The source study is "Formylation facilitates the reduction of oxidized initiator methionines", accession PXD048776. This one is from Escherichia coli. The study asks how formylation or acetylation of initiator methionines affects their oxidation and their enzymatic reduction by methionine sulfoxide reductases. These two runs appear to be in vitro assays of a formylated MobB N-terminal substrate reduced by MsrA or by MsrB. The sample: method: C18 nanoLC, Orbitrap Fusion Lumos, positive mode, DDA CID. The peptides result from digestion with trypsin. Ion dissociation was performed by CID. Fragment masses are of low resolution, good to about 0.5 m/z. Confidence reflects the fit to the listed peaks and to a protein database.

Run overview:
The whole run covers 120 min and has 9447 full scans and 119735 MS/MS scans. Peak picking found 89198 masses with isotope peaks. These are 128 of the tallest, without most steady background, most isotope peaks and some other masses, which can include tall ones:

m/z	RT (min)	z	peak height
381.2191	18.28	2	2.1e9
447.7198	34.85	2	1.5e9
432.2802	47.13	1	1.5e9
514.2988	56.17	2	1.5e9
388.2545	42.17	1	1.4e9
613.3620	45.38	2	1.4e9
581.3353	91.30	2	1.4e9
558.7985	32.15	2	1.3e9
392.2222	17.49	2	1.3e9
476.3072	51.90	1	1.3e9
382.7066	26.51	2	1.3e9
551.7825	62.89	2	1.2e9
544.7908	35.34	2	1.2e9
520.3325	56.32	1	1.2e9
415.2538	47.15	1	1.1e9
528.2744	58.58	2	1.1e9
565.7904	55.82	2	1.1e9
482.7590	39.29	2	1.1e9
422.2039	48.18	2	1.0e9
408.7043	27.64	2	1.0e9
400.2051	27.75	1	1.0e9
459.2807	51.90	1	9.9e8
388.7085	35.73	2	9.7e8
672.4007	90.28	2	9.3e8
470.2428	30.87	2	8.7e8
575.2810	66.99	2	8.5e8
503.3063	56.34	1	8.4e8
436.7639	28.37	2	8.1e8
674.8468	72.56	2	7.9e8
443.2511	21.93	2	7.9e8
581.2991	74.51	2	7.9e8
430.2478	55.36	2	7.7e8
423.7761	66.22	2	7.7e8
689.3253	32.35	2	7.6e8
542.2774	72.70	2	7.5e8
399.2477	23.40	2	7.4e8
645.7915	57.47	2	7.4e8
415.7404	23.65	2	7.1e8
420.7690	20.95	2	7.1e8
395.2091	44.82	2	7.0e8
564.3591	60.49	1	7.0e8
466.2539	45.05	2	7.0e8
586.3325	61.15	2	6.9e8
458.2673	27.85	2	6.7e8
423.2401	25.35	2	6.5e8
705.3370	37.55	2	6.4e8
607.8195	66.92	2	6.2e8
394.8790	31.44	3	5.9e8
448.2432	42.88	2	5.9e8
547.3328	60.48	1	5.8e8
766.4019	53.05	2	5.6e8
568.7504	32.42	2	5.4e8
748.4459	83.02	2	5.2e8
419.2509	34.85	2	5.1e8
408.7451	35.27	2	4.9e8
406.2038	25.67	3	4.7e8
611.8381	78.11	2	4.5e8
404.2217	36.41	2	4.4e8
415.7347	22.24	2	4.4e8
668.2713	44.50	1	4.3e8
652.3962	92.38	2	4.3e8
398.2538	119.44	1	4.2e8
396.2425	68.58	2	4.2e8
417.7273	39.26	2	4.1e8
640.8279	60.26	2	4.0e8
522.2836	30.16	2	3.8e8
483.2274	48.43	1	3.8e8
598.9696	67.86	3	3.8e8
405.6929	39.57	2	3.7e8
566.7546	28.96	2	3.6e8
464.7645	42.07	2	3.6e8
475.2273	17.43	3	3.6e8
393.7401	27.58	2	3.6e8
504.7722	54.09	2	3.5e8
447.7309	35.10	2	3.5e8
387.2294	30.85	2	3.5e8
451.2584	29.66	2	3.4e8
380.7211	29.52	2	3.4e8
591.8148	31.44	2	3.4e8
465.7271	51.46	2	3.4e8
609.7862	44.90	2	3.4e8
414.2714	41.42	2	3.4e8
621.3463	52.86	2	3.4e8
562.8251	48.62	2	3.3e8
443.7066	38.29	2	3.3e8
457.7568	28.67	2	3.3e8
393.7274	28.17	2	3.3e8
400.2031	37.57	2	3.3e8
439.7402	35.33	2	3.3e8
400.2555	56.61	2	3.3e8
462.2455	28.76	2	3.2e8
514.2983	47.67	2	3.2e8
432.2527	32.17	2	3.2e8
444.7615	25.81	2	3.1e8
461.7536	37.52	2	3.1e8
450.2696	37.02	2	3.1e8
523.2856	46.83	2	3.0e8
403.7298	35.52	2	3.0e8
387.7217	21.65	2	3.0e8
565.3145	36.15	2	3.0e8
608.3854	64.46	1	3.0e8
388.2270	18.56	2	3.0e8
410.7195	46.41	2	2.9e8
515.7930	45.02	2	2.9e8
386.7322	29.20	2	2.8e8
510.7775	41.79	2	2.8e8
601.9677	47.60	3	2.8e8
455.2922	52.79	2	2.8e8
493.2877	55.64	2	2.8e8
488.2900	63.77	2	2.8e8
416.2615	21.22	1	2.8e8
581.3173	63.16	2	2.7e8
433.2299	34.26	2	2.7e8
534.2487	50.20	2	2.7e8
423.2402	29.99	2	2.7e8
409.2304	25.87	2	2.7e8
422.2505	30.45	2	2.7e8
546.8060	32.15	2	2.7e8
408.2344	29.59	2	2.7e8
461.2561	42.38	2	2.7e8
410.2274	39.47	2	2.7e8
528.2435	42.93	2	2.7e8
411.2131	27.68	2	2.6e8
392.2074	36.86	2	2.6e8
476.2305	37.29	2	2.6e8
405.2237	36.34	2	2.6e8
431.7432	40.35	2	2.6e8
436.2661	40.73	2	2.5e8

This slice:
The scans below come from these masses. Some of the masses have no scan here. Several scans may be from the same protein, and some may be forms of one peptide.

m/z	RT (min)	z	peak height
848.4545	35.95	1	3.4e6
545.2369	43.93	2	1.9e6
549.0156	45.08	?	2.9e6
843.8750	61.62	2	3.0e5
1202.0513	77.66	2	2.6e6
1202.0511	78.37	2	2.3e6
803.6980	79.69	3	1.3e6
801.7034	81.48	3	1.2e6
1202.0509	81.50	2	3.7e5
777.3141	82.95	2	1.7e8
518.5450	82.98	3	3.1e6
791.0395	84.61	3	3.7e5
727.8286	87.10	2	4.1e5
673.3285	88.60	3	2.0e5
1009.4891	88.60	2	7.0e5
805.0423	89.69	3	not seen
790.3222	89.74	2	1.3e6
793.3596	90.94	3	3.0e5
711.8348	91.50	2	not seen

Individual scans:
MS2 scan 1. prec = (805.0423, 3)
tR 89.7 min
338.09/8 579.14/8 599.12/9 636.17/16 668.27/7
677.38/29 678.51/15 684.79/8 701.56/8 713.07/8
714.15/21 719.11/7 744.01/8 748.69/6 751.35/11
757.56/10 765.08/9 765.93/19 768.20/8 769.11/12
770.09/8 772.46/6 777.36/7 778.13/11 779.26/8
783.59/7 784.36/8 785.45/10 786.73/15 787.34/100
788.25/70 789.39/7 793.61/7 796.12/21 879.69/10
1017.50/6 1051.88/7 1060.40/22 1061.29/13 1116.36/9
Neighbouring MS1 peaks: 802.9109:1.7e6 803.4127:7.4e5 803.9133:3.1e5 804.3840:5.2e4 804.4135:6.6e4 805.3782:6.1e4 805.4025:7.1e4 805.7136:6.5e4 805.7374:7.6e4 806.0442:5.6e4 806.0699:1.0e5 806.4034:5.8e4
Annotated peaks: y5 = 579.14; b5 = 599.12; y6 = 636.17; y13-18^2 = 668.27; y13^2 = 677.38; y7 = 765.08; b14^2 = 768.20; b9 = 1060.40; b9 13C = 1061.29
Interpretation: [Delta:H(2)C(2)]-TLC[Carbamidomethyl]VVQEGFPTYGGLEGGAM[Oxidation]ER
Probability correct: 35%
Could also be: n/a
From: Tryptophanase (tnaA, P0A853), if the peptide is right

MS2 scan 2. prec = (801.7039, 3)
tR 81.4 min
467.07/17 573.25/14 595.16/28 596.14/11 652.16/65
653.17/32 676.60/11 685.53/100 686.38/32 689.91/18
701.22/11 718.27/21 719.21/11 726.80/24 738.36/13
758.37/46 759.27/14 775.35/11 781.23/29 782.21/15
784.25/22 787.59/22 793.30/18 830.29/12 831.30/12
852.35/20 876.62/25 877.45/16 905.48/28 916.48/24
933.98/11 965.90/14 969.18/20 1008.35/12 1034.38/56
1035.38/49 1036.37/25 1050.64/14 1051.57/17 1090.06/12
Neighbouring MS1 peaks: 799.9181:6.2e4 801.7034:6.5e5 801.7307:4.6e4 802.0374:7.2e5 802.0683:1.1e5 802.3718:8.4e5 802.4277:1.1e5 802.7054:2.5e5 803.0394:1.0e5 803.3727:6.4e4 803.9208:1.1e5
Annotated peaks: y3 = 467.07; b5 = 573.25; y5 = 595.16; y5 13C = 596.14; y6 = 652.16; y6 13C = 653.17; y13^2 = 685.53; b6 = 701.22; b13^2 = 726.80; y7 = 781.23; y7 13C = 782.21; y15^2 = 787.59; b7 = 830.29; b16^2 = 876.62; b19^2 = 969.18; y10 = 1008.35; b9 = 1034.38; b20^2 = 1050.64
Interpretation: TLC[Carbamidomethyl]VVQEGFPTYGGLEGGAM[Dioxidation]ER
Probability correct: 85%
Could also be: n/a
From: Tryptophanase (tnaA, P0A853)

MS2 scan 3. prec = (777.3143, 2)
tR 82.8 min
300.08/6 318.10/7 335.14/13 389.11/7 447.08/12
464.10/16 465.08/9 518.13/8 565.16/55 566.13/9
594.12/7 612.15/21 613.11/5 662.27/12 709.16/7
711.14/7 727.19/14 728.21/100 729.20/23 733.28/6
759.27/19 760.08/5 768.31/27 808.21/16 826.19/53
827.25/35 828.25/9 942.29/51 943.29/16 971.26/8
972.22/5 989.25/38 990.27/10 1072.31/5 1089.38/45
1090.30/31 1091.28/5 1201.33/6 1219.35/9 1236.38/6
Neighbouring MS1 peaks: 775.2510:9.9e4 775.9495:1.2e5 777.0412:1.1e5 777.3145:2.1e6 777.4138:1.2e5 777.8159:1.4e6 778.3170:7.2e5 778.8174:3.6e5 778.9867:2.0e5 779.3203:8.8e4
Annotated peaks: b3-18 = 300.08; y2 = 335.14; b4-18 or y3-17 = 447.08; y3 = 464.10; b4 = 465.08; y4 = 565.16; y4 13C = 566.13; b5-18 = 594.12; b5 = 612.15; b5 13C = 613.11; y10^2 = 662.27; b6-18 = 709.16; b6 = 727.19; y5 = 728.21; y5 13C = 729.20; prec-18^2 = 768.31; b7-18 = 808.21; b7 = 826.19; y6 = 827.25; y6 13C = 828.25; y7 = 942.29; y7 13C = 943.29; b8-18 = 971.26; b8-18 13C = 972.22; b8 = 989.25; b8 13C = 990.27; y8 = 1089.38; b10-18 = 1201.33; b10 = 1219.35; y9 = 1236.38
Interpretation: DDSFFDVYTEC[Carbamidomethyl]R
Probability correct: 99%
Could also be: n/a
From: Tryptophanase (tnaA, P0A853)

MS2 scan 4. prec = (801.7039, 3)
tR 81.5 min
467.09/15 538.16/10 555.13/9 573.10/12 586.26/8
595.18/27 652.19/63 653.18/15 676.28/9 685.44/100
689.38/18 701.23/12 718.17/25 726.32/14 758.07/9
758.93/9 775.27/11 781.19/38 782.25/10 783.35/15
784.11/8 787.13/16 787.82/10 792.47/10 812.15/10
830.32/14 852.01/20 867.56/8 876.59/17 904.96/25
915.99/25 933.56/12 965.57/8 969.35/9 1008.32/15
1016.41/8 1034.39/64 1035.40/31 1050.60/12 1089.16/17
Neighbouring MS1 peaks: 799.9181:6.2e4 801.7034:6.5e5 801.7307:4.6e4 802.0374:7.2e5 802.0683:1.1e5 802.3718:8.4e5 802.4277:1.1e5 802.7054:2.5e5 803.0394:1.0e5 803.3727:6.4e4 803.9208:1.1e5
The same precursor as scan 2 and at about the same time. Shared peaks include scan 2's b20^2, y3, y5, y6, y7, y10, y13^2 and y15^2.
Annotated peaks: y3 = 467.09; y4 = 538.16; b5 = 573.10; y11^2 = 586.26; y5 = 595.18; y6 = 652.19; y6 13C = 653.18; y13^2 = 685.44; b12-18^2 = 689.38; b6 = 701.23; y14^2 = 758.93; y7 = 781.19; y7 13C = 782.25; y15^2 = 787.13; b7 = 830.32; y16^2 = 852.01; b16-18^2 = 867.56; b16^2 = 876.59; b17^2 = 904.96; y17^2 = 915.99; b18^2 = 933.56; y18^2 = 965.57; b19^2 = 969.35; y10 = 1008.32; b9-18 = 1016.41; b9 = 1034.39; b9 13C = 1035.40; b20^2 = 1050.60
Interpretation: TLC[Carbamidomethyl]VVQEGFPTYGGLEGGAM[Dioxidation]ER
Probability correct: 85%
Could also be: n/a
From: Tryptophanase (tnaA, P0A853)

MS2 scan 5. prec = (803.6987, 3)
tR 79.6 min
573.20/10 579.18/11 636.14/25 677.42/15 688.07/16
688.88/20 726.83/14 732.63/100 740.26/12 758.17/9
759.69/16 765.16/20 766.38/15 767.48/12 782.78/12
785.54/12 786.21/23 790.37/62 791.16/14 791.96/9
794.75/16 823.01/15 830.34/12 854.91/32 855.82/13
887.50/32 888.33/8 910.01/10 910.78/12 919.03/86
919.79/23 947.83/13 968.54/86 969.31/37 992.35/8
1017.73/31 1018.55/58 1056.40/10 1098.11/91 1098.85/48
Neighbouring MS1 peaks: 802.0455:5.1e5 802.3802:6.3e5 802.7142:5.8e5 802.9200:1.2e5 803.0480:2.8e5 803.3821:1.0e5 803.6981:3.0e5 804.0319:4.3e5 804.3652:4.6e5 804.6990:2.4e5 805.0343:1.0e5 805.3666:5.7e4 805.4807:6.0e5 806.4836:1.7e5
Annotated peaks: nothing assigned
Interpretation: no reliable match

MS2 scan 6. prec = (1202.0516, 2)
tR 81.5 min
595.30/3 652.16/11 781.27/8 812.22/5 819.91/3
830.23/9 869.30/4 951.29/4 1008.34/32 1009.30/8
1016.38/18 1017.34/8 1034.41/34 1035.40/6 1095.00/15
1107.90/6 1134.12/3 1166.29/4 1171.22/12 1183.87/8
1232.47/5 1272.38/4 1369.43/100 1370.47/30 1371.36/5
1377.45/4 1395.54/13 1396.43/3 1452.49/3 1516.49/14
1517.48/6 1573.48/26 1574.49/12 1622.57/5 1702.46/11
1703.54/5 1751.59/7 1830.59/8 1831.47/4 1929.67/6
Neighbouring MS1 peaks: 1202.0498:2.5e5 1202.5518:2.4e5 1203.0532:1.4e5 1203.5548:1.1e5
Same neutral mass as scan 2, at another charge and at about the same time. Shared peaks include that scan's b7, b9, y5, y6, y7 and y10.
Annotated peaks: y5 = 595.30; y6 = 652.16; y7 = 781.27; b7-18 = 812.22; b7 = 830.23; b8-18 = 869.30; y9 = 951.29; y10 = 1008.34; y10 13C = 1009.30; b9-18 = 1016.38; b9 = 1034.41; b9 13C = 1035.40; y20^2 = 1095.00; y11 = 1171.22; b11 = 1232.47; y12 = 1272.38; y13 = 1369.43; y13 13C = 1370.47; b12-18 = 1377.45; b12 = 1395.54; b12 13C = 1396.43; b13 = 1452.49; y14 = 1516.49; y14 13C = 1517.48; y15 = 1573.48; y15 13C = 1574.49; b15 = 1622.57; y16 = 1702.46; y16 13C = 1703.54; b16 = 1751.59; y17 = 1830.59; y17 13C = 1831.47; y18 = 1929.67
Interpretation: TLC[Carbamidomethyl]VVQEGFPTYGGLEGGAM[Dioxidation]ER
Probability correct: 85%
Could also be: n/a
From: Tryptophanase (tnaA, P0A853)

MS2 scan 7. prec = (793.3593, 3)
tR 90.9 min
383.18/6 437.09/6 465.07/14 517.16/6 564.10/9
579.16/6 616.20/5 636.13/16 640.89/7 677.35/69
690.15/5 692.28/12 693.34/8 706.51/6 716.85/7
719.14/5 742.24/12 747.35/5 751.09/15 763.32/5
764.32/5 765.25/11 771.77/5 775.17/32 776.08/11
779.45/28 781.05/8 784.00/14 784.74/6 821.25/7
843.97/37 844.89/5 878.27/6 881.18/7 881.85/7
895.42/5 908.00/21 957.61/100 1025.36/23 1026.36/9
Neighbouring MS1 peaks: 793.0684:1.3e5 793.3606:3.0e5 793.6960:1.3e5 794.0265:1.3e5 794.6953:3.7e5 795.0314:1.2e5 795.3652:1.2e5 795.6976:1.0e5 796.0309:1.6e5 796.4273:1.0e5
Annotated peaks: y7^2 = 383.18; a4 = 437.09; b4 = 465.07; b5 = 564.10; y5 = 579.16; y6 = 636.13; y13^2 = 677.35; b6 = 692.28; y14^2 or b14^2 = 751.09; y7 = 765.25; y15^2 = 779.45; b7 = 821.25; y16^2 = 843.97; y17^2 = 908.00; y18^2 = 957.61; b9 = 1025.36; b9 13C = 1026.36
Interpretation: TLC[Trioxidation]VVQEGFPTYGGLEGGAM[Oxidation]ER
Probability correct: 35%
Could also be: n/a
From: Tryptophanase (tnaA, P0A853), if the peptide is right

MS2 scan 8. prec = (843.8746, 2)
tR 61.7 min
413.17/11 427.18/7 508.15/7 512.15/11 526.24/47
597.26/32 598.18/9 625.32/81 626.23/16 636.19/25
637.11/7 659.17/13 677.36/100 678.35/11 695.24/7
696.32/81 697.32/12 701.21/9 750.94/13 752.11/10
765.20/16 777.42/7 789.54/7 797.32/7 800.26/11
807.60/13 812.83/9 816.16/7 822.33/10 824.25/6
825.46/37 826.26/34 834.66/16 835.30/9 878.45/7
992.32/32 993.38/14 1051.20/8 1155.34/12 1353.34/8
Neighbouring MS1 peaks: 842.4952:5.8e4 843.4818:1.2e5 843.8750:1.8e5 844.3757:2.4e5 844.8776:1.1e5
Annotated peaks: b4-18 = 413.17; y6 = 636.19; y6 13C = 637.11; y13^2 = 677.36; b6 = 695.24; y14^2 = 750.94; y7 = 765.20; prec-18^2 = 834.66; y8 = 878.45; y10 = 992.32; y10 13C = 993.38; y11 = 1155.34
Interpretation: EGFPTYGGLEGGAM[Oxidation]ER
Probability correct: 99%
Could also be: n/a
From: Tryptophanase (tnaA, P0A853)

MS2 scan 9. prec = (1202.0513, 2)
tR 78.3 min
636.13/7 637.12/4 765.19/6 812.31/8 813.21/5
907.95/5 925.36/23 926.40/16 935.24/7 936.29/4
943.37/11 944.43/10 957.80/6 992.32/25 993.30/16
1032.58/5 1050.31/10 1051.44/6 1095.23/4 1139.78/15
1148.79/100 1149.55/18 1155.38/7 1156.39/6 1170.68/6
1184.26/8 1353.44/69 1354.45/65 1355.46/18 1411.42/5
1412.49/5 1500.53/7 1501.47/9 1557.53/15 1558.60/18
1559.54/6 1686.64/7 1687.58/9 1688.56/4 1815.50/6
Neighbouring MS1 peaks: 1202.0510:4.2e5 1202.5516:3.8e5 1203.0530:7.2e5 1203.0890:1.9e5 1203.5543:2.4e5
Annotated peaks: nothing assigned
Interpretation: not identified

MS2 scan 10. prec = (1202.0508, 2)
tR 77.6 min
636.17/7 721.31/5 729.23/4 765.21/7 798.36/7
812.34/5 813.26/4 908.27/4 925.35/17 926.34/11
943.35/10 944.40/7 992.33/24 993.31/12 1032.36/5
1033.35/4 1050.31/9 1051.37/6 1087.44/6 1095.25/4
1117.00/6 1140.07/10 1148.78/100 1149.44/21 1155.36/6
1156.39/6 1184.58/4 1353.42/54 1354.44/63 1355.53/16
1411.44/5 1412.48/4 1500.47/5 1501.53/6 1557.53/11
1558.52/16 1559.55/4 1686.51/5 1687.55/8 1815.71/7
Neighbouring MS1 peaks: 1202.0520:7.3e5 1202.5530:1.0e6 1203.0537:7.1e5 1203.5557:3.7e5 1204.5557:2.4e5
Annotated peaks: nothing assigned
Interpretation: no confident match

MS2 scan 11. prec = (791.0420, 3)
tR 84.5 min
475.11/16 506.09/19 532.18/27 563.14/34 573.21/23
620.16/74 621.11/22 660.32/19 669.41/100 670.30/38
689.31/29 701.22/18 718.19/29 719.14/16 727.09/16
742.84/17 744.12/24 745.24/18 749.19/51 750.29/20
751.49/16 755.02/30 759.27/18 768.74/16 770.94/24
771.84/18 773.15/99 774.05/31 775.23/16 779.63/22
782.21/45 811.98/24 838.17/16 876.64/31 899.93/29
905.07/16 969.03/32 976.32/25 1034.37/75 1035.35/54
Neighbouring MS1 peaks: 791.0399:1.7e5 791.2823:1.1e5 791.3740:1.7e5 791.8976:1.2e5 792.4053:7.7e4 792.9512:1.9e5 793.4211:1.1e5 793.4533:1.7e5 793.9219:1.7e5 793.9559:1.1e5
Relative to scan 6, the neutral mass is about 31.98 Da lighter. Moved by the same mass: that scan's y5 to 563.14, y6 to 620.16, y7 to 749.19, y10 to 976.32.
Annotated peaks: y4 = 506.09; y5 = 563.14; b5 = 573.21; y6 = 620.16; y6 13C = 621.11; y13-18^2 = 660.32; y13^2 = 669.41; b12-18^2 = 689.31; b6 = 701.22; y14^2 = 742.84; y7 = 749.19; y7 13C = 750.29; b14^2 = 755.02; b15^2 = 811.98; b16^2 = 876.64; y17^2 = 899.93; b17^2 = 905.07; b19^2 = 969.03; y10 = 976.32; b9 or b20^2 = 1034.37
Interpretation: TLC[Carbamidomethyl]VVQEGFPTYGGLEGGAMER
Probability correct: 99%
Could also be: n/a
From: Tryptophanase (tnaA, P0A853)

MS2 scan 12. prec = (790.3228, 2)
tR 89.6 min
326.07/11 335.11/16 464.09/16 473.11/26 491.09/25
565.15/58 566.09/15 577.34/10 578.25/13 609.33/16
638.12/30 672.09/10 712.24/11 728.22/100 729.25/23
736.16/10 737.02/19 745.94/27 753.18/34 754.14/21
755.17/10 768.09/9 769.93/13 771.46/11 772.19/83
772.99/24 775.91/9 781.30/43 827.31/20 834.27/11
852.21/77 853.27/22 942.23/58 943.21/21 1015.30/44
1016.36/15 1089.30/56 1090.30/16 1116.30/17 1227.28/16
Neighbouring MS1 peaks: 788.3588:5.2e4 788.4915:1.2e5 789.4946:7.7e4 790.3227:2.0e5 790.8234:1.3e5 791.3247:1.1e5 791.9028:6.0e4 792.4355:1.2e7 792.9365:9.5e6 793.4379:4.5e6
Compared with scan 3, this peptide measures about 26.02 Da heavier. Recurring here: scan 3's y2, y3, y4, y5, y6, y7 and y8. Moved by the same mass: scan 3's b4 to 491.09, b5 to 638.12, b6 to 753.18, b7 to 852.21, b8 to 1015.30.
Annotated peaks: b3-18 = 326.07; y2 = 335.11; y3 = 464.09; b4-18 = 473.11; b4 = 491.09; y4 = 565.15; y4 13C = 566.09; b5 = 638.12; y5 = 728.22; y5 13C = 729.25; b6 = 753.18; b6 13C = 754.14; prec-18^2 = 781.30; y6 = 827.31; b7-18 = 834.27; b7 = 852.21; b7 13C = 853.27; y7 = 942.23; y7 13C = 943.21; b8 = 1015.30; b8 13C = 1016.36; y8 = 1089.30; y8 13C = 1090.30; b9 = 1116.30
Interpretation: [Delta:H(2)C(2)]-DDSFFDVYTEC[Carbamidomethyl]R
Probability correct: 85%
Could also be: n/a
From: Tryptophanase (tnaA, P0A853)

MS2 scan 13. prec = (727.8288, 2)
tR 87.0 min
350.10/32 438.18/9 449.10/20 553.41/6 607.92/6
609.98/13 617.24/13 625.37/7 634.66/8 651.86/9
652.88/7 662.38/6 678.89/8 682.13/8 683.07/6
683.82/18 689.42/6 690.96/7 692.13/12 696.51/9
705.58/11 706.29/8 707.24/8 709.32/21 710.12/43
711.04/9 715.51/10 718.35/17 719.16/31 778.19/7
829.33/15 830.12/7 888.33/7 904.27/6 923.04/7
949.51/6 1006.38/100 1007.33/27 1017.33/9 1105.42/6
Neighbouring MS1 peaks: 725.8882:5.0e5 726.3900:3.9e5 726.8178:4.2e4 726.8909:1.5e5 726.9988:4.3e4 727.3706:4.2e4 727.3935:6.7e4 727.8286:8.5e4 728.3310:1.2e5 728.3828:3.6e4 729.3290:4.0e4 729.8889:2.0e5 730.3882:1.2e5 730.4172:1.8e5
Annotated peaks: b3 = 350.10; y3 = 438.18; b4 = 449.10; y10^2 = 553.41; y11^2 = 634.66; a7 = 706.29; prec-18^2 = 719.16; y7 = 778.19; b9 = 904.27; y9 = 1006.38; y9 13C = 1007.33; b10 = 1017.33; y10 = 1105.42
Interpretation: DAM[Dioxidation]VPMGGLLC[Carbamidomethyl]MK
Probability correct: 90%
Could also be: n/a
From: Tryptophanase (tnaA, P0A853)

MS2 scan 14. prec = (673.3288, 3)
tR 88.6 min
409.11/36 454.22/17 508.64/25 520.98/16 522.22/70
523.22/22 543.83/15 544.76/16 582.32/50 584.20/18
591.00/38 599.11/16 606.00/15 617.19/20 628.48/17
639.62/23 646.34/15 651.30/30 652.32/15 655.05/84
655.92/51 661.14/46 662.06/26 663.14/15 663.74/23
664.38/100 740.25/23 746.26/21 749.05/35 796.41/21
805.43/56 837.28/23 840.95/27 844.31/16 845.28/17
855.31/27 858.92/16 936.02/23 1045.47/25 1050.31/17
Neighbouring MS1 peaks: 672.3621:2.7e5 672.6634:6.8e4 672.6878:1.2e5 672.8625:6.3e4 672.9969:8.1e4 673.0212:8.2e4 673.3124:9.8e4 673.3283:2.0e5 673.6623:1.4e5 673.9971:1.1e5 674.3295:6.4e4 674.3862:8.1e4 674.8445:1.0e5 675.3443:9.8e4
Annotated peaks: y3 = 409.11; b5 = 454.22; y4 = 522.22; y4 13C = 523.22; b11^2 = 582.32; b6 = 617.19; b12^2 = 639.62; y5 = 740.25; b13^2 = 749.05; b14-18^2 = 796.41; b14^2 = 805.43; y6-18 = 837.28; b15^2 = 840.95; y6 = 855.31; y14-18^2 = 858.92; b10 = 1050.31
Interpretation: LAVGLYDGM[Oxidation]NLDW[Dioxidation]LAYR
Probability correct: 90%
Could also be: n/a
From: Tryptophanase (tnaA, P0A853)

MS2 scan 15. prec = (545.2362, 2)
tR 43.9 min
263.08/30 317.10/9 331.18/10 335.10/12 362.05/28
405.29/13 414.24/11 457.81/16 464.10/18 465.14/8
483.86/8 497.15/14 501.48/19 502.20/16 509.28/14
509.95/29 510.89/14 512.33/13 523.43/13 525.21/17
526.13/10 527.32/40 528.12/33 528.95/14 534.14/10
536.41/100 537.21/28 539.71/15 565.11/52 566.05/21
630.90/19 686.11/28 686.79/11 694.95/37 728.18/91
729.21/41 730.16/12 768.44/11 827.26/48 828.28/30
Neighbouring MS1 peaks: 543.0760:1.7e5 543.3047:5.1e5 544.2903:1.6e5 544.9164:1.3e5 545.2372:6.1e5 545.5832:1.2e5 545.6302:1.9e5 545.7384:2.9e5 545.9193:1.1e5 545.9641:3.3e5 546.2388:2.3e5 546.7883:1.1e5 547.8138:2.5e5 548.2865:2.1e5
Against scan 3, the neutral mass is about 464.16 Da lighter. The peaks in common include scan 3's y2, y3, y4, y5 and y6. Moved by the same mass: that scan's b6 to 263.08 (b2 here), b7 to 362.05 (b3 here), b8 to 525.21 (b4 here).
Annotated peaks: b2 = 263.08; y2-18 = 317.10; y2 = 335.10; b3 = 362.05; y6^2 = 414.24; y3 = 464.10; a4 = 497.15; b4 = 525.21; prec-18^2 = 536.41; y4 = 565.11; y4 13C = 566.05; y5 = 728.18; y5 13C = 729.21; y6 = 827.26; y6 13C = 828.28
Interpretation: FDVYTEC[Carbamidomethyl]R
Probability correct: 99%
Could also be: n/a
From: Tryptophanase (tnaA, P0A853)

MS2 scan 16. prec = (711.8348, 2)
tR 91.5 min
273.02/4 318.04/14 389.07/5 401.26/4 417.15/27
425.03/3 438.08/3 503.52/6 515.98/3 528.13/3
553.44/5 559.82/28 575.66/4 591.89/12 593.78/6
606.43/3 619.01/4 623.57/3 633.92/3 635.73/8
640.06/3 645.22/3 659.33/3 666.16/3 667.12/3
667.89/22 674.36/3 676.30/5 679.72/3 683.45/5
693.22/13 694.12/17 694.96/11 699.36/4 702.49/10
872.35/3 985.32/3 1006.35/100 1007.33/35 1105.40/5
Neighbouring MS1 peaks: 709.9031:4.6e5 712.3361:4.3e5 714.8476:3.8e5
Relative to scan 13, this peptide measures about 31.99 Da lighter. Shared peaks include that scan's y3, y9, y10 and y10^2. Shifted by that mass: scan 13's b3 to 318.04, b4 to 417.15, b9 to 872.35, b10 to 985.32.
Annotated peaks: b3 = 318.04; a4 = 389.07; b4 = 417.15; y3 = 438.08; y10^2 = 553.44; b6 = 645.22; b9 = 872.35; b10 = 985.32; y9 = 1006.35; y9 13C = 1007.33; y10 = 1105.40
Interpretation: DAMVPMGGLLC[Carbamidomethyl]MK
Probability correct: 99%
Could also be: n/a
From: Tryptophanase (tnaA, P0A853)

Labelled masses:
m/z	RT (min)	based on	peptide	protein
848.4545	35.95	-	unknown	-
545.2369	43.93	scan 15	FDVYTEC[Carbamidomethyl]R	tnaA
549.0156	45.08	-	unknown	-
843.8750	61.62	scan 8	EGFPTYGGLEGGAM[Oxidation]ER	tnaA
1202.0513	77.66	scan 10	unknown	-
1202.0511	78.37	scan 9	unknown	-
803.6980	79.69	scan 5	unknown	-
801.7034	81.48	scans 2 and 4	TLC[Carbamidomethyl]VVQEGFPTYGGLEGGAM[Dioxidation]ER	tnaA
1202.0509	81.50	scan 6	TLC[Carbamidomethyl]VVQEGFPTYGGLEGGAM[Dioxidation]ER	tnaA
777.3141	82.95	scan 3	DDSFFDVYTEC[Carbamidomethyl]R	tnaA
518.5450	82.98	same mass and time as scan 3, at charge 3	DDSFFDVYTEC[Carbamidomethyl]R	tnaA
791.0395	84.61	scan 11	TLC[Carbamidomethyl]VVQEGFPTYGGLEGGAMER	tnaA
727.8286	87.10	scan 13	DAM[Dioxidation]VPMGGLLC[Carbamidomethyl]MK	tnaA
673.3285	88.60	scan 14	LAVGLYDGM[Oxidation]NLDW[Dioxidation]LAYR	tnaA
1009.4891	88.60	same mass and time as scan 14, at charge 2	LAVGLYDGM[Oxidation]NLDW[Dioxidation]LAYR	tnaA
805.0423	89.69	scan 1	[Delta:H(2)C(2)]-TLC[Carbamidomethyl]VVQEGFPTYGGLEGGAM[Oxidation]ER (only a guess)	tnaA, if the peptide is right
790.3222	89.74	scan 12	[Delta:H(2)C(2)]-DDSFFDVYTEC[Carbamidomethyl]R	tnaA
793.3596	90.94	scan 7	TLC[Trioxidation]VVQEGFPTYGGLEGGAM[Oxidation]ER (only a guess)	tnaA, if the peptide is right
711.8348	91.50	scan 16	DAMVPMGGLLC[Carbamidomethyl]MK	tnaA

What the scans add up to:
- Scans 2, 3, 4, 6, 8, 11, 12, 13, 14, 15 and 16: 6 peptides of Tryptophanase (tnaA, P0A853). These scans cover residues 271-334 of its 471 residues. Scans 1 and 7 may belong here too.